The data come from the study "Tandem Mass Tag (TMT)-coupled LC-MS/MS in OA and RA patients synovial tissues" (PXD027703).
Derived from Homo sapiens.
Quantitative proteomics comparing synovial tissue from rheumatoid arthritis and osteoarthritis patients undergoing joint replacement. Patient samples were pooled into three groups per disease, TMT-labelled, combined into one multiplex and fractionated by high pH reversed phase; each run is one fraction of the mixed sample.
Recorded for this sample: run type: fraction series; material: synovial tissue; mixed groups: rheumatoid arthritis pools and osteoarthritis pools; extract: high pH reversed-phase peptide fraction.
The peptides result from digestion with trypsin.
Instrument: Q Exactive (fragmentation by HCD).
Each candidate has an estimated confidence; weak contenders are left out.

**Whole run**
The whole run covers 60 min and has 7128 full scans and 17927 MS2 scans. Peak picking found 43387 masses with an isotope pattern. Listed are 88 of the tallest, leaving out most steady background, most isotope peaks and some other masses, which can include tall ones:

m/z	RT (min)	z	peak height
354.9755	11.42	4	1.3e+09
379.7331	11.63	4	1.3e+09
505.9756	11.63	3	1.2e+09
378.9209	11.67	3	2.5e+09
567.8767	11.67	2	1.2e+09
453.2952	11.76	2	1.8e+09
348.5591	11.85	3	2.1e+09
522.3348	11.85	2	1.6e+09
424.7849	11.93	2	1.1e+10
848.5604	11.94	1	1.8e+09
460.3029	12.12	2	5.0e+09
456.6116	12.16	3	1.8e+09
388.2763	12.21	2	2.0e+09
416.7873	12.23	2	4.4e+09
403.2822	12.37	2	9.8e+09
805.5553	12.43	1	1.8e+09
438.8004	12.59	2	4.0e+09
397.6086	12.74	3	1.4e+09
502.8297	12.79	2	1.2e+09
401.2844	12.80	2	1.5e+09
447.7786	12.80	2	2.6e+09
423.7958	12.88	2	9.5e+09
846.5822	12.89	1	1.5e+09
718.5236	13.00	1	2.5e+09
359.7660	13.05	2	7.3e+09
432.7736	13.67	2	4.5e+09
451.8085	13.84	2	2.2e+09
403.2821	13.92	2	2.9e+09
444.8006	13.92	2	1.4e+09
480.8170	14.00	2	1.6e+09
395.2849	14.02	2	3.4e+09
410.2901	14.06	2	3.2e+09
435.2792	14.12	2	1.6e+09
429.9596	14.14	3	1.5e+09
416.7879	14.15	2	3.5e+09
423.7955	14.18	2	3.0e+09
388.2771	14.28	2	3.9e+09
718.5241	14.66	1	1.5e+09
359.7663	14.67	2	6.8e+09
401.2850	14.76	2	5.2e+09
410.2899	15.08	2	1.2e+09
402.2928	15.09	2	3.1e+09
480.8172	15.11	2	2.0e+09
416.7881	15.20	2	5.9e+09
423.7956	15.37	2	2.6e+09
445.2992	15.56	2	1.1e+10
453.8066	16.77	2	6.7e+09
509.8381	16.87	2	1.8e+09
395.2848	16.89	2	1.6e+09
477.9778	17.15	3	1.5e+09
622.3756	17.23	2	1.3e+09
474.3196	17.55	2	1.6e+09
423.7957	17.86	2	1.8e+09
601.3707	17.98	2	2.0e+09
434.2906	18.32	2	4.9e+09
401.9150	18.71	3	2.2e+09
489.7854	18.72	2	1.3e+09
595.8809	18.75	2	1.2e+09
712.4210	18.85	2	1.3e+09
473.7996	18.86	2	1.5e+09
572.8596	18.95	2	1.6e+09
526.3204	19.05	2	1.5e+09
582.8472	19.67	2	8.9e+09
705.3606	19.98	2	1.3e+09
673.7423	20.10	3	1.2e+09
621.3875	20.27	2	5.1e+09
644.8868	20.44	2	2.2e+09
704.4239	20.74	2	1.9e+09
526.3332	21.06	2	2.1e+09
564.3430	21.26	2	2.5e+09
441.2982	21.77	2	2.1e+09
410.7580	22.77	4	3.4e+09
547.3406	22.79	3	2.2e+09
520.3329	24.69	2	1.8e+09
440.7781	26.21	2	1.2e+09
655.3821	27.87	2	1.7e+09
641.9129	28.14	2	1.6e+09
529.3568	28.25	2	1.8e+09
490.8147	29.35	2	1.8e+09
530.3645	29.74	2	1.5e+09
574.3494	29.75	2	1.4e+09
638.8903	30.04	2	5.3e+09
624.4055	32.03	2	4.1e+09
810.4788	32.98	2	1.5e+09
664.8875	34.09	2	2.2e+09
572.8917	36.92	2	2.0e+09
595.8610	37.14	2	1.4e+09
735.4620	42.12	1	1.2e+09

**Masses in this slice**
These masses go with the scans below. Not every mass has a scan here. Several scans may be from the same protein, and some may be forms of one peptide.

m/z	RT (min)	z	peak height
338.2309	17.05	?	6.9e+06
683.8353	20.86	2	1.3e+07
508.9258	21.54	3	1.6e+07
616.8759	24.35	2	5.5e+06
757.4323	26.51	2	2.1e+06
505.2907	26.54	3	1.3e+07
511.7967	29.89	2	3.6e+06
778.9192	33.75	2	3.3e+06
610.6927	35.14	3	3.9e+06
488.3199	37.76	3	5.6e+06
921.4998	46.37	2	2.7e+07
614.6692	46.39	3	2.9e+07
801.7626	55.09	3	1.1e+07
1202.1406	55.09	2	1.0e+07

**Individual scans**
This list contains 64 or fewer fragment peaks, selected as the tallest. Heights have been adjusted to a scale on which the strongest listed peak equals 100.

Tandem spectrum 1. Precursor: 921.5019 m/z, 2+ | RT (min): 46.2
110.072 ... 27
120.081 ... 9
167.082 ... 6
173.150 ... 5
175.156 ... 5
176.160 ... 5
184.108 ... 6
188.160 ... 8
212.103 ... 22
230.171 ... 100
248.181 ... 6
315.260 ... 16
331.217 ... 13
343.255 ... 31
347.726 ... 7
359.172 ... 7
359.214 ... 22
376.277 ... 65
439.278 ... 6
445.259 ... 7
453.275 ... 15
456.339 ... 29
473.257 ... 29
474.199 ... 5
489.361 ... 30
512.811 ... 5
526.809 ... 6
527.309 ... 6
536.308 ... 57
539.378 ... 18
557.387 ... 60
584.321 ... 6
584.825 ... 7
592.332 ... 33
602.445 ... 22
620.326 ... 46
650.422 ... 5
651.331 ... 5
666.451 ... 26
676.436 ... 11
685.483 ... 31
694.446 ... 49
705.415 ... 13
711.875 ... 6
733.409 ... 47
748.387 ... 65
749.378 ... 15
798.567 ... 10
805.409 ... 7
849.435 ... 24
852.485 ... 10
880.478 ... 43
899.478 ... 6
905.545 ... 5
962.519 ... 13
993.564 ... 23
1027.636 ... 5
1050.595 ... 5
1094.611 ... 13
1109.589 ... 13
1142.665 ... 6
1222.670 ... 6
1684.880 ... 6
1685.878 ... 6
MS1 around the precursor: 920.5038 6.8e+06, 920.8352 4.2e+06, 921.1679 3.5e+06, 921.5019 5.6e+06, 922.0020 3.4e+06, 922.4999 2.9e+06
Hits:
* (+229.16)-ENFLFLTPDC(+57.02)K(+229.16) 0.99
Annotation:
imm F 120.08
intact tag 230.17
a1 331.22
b1 359.21
y1 376.28
a2 445.26
b2 473.26
y2 536.31
a3 592.33
b3 620.33
y3 651.33
a4 705.42
b4 733.41
y4 748.39
y5 849.44
a5 852.49
b5 880.48
y6 962.52
b6 993.56
b7 1094.61
y7 1109.59
y8 1222.67

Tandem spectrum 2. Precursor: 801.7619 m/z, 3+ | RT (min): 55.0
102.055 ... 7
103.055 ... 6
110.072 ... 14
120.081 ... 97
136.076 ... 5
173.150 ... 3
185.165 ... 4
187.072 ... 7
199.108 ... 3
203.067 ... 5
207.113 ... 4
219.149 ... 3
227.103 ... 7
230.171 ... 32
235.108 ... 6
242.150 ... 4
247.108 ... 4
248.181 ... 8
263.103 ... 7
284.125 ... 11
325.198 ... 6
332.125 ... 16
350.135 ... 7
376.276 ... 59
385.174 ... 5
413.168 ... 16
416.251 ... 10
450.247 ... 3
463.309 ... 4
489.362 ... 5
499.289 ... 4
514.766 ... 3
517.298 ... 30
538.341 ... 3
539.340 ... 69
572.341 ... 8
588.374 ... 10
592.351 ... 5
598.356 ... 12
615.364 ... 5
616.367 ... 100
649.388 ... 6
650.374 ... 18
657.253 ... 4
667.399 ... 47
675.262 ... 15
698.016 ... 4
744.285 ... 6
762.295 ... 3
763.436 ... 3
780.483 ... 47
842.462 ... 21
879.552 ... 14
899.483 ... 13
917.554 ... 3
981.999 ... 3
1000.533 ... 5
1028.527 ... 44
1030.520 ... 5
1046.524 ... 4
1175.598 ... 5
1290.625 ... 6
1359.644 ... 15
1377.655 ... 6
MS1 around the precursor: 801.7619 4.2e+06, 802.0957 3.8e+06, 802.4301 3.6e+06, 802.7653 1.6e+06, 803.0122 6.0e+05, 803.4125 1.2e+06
Hits:
* (+229.16)-WTVPEGEFDSFVIQYK(+229.16) 0.99
Annotation:
imm E 102.06
imm F 120.08
imm Y 136.08
int(EG) 187.07
int(PE-CO) 199.11
int(DS) 203.07
int(SF-CO) 207.11
int(PE) 227.10
intact tag 230.17
int(SF) 235.11
int(IQ) 242.15
int(FD) 263.10
int(PEG) 284.13
int(FDS-H2O) 332.13
int(FDS) 350.14
y1 376.28
int(PEGE) 413.17
b1 416.25
b2-H2O 499.29
b2 517.30
y2 539.34
a3 588.37
b3-H2O 598.36
b3 616.37
y3-H2O 649.39
y3-NH3 650.37
y3 667.40
int(PEGEFD) 675.26
y4 780.48
b5 842.46
y5 879.55
b6 899.48
a7 1000.53
b7 1028.53
b8 1175.60
b9 1290.63
b10-H2O 1359.64
b10 1377.66

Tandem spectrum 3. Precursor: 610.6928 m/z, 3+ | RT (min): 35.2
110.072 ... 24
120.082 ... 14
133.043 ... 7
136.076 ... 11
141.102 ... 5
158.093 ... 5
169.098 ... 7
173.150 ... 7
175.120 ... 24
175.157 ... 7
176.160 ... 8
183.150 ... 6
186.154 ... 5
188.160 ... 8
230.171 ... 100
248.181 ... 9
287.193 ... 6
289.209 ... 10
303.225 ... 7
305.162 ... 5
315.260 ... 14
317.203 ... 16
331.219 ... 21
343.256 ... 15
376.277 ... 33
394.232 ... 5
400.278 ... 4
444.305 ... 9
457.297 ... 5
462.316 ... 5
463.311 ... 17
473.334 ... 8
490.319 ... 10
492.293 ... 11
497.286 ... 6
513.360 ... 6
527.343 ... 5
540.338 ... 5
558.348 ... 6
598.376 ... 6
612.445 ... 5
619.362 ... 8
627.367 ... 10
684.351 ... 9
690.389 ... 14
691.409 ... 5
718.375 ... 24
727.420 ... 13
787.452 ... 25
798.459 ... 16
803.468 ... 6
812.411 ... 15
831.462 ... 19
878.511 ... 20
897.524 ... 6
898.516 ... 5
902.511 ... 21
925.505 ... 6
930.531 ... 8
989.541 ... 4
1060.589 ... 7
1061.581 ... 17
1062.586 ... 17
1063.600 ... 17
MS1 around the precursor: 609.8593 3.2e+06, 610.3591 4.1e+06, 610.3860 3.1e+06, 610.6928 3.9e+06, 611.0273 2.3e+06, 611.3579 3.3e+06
Hits:
* (+229.16)-AGVTC(+57.02)IVLPAENK(+229.16) 0.99
Annotation:
imm C(cam) 133.04
intact tag 230.17
y1 376.28
y5++ 394.23
b3 457.30
y2 490.32
b4-H2O 540.34
b4 558.35
y3 619.36
b5 718.38
y5 787.45
a6 803.47
b6 831.46
b7 930.53
Apparently also in the isolation window: (+229.16)-SPIAEAVFR, charge 2, m/z 609.86; its peaks: y1 175.12, y4 492.29, b3 527.34, b4 598.38, b5 727.42, b6 798.46, b7 897.52, y8 902.51

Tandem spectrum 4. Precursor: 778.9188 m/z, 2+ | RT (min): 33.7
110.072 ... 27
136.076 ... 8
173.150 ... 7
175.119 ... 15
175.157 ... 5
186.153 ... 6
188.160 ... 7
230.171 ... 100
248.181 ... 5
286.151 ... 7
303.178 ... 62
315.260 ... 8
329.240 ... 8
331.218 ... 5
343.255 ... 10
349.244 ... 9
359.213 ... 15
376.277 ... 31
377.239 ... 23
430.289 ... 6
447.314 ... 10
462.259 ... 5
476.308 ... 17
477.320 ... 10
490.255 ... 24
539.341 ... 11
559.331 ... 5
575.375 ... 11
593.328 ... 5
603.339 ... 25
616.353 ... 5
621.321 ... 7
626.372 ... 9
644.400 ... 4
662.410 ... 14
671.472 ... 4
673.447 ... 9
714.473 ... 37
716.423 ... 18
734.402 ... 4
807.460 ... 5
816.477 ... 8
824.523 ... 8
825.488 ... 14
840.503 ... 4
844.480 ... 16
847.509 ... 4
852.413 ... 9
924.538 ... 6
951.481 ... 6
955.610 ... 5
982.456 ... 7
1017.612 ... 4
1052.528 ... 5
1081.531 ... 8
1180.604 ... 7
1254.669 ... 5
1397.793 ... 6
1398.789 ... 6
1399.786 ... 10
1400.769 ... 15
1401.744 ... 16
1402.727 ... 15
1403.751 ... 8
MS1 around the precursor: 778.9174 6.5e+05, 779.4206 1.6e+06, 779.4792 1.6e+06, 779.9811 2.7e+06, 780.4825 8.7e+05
Hits:
* (+229.16)-FVVSYVSAGN(+0.98)QR 0.99
Annotation:
imm Y 136.08
y1 175.12
intact tag 230.17
y2-NH3 286.15
y2 303.18
a1 349.24
b1 377.24
b2 476.31
b3 575.38
b4-H2O 644.40
b4 662.41
b5-H2O 807.46
b6 924.54
y9 982.46
y10 1081.53
y11 1180.60
b10 1254.67

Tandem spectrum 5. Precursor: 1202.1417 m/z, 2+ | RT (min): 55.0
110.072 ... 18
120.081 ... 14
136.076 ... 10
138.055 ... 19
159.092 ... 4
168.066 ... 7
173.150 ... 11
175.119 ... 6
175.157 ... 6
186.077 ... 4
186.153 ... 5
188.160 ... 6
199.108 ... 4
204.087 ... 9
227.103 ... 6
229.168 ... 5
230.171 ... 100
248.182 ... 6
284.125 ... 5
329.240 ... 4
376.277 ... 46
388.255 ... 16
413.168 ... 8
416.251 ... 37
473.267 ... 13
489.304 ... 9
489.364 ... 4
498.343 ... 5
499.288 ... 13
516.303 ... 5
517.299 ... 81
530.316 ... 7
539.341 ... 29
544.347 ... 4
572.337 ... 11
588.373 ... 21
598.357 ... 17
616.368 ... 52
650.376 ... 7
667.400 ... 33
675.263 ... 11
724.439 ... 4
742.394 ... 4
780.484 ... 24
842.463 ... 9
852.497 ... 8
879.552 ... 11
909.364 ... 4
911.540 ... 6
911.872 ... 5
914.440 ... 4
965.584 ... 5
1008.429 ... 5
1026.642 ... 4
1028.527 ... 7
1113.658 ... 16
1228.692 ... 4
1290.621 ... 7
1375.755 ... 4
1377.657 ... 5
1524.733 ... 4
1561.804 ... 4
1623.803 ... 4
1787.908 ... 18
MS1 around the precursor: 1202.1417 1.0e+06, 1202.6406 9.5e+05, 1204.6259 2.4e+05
The same neutral mass as scan 2, at another charge and at about the same time. Recurring here: that scan's b7, b9, b10, y1, y2, y3, y4 and y5.
Hits:
* (+229.16)-WTVPEGEFDSFVIQYK(+229.16) 0.99
Annotation:
imm F 120.08
imm Y 136.08
imm W 159.09
int(PE-CO) 199.11
int(PE) 227.10
intact tag 230.17
int(PEG) 284.13
y1 376.28
a1 388.26
int(PEGE) 413.17
b1 416.25
a2 489.30
b2-H2O 499.29
b2 517.30
y2 539.34
a3 588.37
b3-H2O 598.36
b3 616.37
y3-NH3 650.38
y3 667.40
int(PEGEFD) 675.26
y4 780.48
b5 842.46
y5 879.55
b7 1028.53
y7 1113.66
y8 1228.69
b9 1290.62
y9 1375.76
b10 1377.66
b11 1524.73
y11 1561.80
b12 1623.80
y13 1787.91

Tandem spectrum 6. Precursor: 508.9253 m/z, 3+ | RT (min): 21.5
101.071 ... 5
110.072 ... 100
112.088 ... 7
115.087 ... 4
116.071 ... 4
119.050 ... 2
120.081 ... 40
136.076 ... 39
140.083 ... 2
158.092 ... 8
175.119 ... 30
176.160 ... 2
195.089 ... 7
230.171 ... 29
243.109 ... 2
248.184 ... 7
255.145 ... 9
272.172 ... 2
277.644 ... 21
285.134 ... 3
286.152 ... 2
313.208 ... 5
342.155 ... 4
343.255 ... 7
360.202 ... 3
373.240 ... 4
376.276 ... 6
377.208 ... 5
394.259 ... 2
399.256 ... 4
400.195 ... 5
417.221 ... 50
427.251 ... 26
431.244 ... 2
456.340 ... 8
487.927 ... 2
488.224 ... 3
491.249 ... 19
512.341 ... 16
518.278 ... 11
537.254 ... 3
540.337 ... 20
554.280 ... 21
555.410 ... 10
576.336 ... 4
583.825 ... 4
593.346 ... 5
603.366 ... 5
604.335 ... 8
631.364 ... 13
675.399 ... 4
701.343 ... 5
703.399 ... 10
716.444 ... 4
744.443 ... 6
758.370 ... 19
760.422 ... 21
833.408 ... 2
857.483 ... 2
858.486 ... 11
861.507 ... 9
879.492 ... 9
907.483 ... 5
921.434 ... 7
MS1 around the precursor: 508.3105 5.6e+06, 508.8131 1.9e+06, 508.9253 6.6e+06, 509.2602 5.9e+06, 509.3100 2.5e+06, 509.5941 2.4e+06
Hits:
* (+229.16)-M(+15.99)NLYGFHGGQR 0.99
Annotation:
imm Q 101.07
imm H 110.07
imm R-NH3 112.09
imm F 120.08
imm Y 136.08
y1-NH3 158.09
y1 175.12
int(HG) 195.09
intact tag 230.17
int(GGQ) 243.11
y5++ 277.64
int(FH) 285.13
y2-NH3 286.15
int(GFH) 342.16
y3 360.20
b1 377.21
y4-NH3 400.20
y4 417.22
b2-CH4SO 427.25
b2 491.25
y5-NH3 537.25
b3-CH4SO 540.34
y5 554.28
a3 576.34
b3 604.34
y6 701.34
b4-CH4SO 703.40
y7 758.37
b5-CH4SO 760.42
y8 921.43

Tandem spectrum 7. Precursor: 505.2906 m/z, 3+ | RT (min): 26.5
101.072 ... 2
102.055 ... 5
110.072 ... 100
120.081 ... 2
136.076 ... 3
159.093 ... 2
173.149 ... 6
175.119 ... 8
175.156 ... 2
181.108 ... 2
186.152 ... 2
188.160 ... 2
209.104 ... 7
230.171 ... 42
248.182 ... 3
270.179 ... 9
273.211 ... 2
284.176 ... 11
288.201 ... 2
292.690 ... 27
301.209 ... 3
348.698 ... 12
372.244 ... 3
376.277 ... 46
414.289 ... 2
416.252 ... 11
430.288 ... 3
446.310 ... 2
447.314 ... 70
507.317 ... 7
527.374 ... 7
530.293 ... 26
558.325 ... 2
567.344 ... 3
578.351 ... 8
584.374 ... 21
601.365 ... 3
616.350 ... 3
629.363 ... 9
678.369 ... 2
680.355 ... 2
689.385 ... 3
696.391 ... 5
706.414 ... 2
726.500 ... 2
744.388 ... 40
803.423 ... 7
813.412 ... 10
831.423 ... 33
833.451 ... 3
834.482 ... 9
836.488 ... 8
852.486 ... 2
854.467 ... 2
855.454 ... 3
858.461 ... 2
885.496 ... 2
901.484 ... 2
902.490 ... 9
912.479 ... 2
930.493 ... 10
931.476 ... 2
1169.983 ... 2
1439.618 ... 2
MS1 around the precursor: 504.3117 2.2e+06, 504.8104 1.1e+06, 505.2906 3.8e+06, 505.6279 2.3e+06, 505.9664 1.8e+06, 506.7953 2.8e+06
Hits:
* (+229.16)-WNVDSVHAK(+229.16) 0.99
Annotation:
imm H 110.07
imm W 159.09
int(HA-CO) 181.11
int(HA) 209.10
intact tag 230.17
y3-NH3++ 284.18
y3++ 292.69
y1 376.28
b1 416.25
y2-NH3 430.29
y2 447.31
b2 530.29
y3-NH3 567.34
y3 584.37
a3 601.37
b3 629.36
b4 744.39
a5 803.42
b5-H2O 813.41
b5 831.42
y6 885.50
a6 902.49
b6-H2O 912.48
b6 930.49

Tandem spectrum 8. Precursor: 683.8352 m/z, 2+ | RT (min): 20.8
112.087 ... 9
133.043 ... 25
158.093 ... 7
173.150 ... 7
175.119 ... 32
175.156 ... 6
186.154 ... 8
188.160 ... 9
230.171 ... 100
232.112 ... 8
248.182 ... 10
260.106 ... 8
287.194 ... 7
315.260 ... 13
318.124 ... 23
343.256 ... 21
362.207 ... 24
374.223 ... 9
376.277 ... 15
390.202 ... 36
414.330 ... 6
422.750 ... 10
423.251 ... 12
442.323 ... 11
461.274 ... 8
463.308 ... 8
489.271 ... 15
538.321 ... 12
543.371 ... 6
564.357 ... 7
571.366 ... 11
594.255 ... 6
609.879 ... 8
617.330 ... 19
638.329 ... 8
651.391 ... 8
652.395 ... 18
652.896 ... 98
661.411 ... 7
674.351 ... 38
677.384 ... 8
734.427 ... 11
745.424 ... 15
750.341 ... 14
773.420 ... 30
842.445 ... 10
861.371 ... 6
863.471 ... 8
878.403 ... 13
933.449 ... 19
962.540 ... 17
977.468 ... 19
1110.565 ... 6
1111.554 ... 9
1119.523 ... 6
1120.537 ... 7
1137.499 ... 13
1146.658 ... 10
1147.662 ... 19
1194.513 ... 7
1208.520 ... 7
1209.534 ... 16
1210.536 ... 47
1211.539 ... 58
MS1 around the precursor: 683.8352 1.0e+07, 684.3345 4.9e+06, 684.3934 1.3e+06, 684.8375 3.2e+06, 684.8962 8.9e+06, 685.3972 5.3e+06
Hits:
* (+229.16)-C(+57.02)VQGVC(+57.02)VC(+57.02)R 0.99
Annotation:
imm R-NH3 112.09
imm C(cam) 133.04
y1-NH3 158.09
y1 175.12
intact tag 230.17
y2-NH3 318.12
a1 362.21
b1 390.20
a2 461.27
b2 489.27
y4 594.26
b3 617.33
b4 674.35
a5 745.42
y6 750.34
b5 773.42
y7-NH3 861.37
y7 878.40
b6 933.45
y8 977.47

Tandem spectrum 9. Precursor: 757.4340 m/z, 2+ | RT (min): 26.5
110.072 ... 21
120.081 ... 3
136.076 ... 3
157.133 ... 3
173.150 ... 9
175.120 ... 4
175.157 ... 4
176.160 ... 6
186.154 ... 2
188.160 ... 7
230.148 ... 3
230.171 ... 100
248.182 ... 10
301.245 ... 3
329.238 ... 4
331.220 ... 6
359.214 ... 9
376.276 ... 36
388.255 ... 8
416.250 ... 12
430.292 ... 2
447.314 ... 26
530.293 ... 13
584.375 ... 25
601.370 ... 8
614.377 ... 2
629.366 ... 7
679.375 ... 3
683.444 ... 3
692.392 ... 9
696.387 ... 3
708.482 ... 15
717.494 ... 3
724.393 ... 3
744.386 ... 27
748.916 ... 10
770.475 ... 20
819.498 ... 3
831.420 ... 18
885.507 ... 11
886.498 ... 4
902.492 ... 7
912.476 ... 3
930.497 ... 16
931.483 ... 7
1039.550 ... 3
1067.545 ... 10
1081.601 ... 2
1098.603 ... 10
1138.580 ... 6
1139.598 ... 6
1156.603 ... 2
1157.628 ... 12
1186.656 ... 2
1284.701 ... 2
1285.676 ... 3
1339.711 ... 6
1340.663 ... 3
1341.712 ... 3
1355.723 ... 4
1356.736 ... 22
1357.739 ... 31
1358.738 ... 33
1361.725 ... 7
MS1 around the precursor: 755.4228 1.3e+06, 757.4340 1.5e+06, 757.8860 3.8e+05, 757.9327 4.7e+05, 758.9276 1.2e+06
Same neutral mass as scan 7, at another charge and at about the same time. Shared peaks include scan 7's b3, b4, b5, b6, y1, y2, y3 and y6.
Hits:
* (+229.16)-WNVDSVHAK(+229.16) 0.99
Annotation:
imm H 110.07
intact tag 230.17
y1 376.28
a1 388.26
b1 416.25
y2-NH3 430.29
y2 447.31
b2 530.29
y3 584.38
a3 601.37
b3 629.37
y4 683.44
b4 744.39
prec-NH3++ 748.92
y5 770.48
b5 831.42
y6 885.51
a6 902.49
b6-H2O 912.48
b6 930.50
a7 1039.55
b7 1067.55
y8-NH3 1081.60
y8 1098.60
b8 1138.58

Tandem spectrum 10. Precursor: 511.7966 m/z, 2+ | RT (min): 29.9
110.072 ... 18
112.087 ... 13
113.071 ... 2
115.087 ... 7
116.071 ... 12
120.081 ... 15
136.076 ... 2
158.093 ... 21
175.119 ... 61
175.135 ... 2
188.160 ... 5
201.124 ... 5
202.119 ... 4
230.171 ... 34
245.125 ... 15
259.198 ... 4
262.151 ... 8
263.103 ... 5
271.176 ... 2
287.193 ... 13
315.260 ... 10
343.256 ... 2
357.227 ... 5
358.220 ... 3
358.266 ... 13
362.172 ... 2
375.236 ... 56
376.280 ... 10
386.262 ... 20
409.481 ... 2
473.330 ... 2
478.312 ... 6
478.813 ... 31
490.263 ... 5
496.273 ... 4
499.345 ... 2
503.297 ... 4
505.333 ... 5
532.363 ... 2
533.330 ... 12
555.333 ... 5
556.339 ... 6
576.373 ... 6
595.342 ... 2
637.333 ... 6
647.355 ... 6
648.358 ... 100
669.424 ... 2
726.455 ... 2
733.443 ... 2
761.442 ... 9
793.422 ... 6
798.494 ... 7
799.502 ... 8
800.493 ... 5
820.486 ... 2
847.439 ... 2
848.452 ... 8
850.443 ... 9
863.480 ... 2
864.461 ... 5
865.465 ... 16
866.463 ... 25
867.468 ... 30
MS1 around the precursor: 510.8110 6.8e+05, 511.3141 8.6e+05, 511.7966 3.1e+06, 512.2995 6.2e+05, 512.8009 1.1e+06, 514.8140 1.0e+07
Hits:
* (+229.16)-GVFDLSR 0.99
Annotation:
imm R-NH3 112.09
imm F 120.08
y1-NH3 158.09
y1 175.12
int(LS) 201.12
intact tag 230.17
y2-NH3 245.13
a1 259.20
y2 262.15
int(FD) 263.10
b1 287.19
y3-H2O 357.23
a2 358.27
int(VFD) 362.17
y3 375.24
b2 386.26
y4 490.26
a3 505.33
b3 533.33
y5 637.33
b4 648.36
a5 733.44
b5 761.44

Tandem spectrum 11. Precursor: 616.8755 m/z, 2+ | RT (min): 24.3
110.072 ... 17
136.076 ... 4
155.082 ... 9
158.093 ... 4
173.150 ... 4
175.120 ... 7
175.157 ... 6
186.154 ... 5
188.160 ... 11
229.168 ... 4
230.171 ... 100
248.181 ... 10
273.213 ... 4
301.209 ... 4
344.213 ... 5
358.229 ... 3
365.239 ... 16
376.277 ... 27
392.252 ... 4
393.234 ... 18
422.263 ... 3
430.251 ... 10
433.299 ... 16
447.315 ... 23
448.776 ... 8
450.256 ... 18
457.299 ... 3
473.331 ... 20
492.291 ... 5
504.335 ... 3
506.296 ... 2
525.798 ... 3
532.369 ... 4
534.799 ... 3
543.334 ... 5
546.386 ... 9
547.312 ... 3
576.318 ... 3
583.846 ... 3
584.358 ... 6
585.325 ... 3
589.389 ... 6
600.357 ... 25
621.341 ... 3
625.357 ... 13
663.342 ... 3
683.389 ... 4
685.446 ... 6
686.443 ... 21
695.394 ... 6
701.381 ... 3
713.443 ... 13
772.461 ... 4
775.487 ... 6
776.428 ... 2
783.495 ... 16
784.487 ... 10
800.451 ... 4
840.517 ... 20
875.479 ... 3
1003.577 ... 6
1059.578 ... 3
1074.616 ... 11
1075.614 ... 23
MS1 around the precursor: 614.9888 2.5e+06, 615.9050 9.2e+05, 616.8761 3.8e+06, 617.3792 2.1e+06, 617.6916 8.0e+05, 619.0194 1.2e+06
Hits:
* (+229.16)-YGPPGVGK(+229.16) 0.99
Annotation:
imm Y 136.08
intact tag 230.17
a1 365.24
y1 376.28
y6++ 392.25
b1 393.23
a2 422.26
y2 433.30
b2 450.26
y3 532.37
b3 547.31
y4 589.39
y5 686.44
b5 701.38
a6 772.46
y6 783.50
b6 800.45
y7 840.52

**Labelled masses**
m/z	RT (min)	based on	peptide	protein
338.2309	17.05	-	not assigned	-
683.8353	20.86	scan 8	(+229.16)-C(+57.02)VQGVC(+57.02)VC(+57.02)R	TNXB
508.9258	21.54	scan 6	(+229.16)-M(+15.99)NLYGFHGGQR	TNXB
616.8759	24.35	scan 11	(+229.16)-YGPPGVGK(+229.16)	LONP1
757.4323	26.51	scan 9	(+229.16)-WNVDSVHAK(+229.16)	PARVA
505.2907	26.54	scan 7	(+229.16)-WNVDSVHAK(+229.16)	PARVA
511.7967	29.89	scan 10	(+229.16)-GVFDLSR	TNXB
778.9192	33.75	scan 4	(+229.16)-FVVSYVSAGN(+0.98)QR	TNXB
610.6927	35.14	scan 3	(+229.16)-AGVTC(+57.02)IVLPAENK(+229.16)	LONP1
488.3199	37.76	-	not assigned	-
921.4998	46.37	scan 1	(+229.16)-ENFLFLTPDC(+57.02)K(+229.16)	KNG1
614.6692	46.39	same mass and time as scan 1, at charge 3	(+229.16)-ENFLFLTPDC(+57.02)K(+229.16)	KNG1
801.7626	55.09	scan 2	(+229.16)-WTVPEGEFDSFVIQYK(+229.16)	TNXB
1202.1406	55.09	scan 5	(+229.16)-WTVPEGEFDSFVIQYK(+229.16)	TNXB

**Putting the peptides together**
- Scans 2, 4, 5, 6, 8 and 10: 5 peptides of Tenascin-X (TNXB, P22105). These scans cover residues 147-153, 228-236, 870-881, 1082-1097 and 2053-2063 of its 4244 residues.
- Scans 3 and 11: 2 peptides of Lon protease homolog, mitochondrial (LONP1, P36776). These scans cover residues 522-529 and 905-917 of its 959 residues.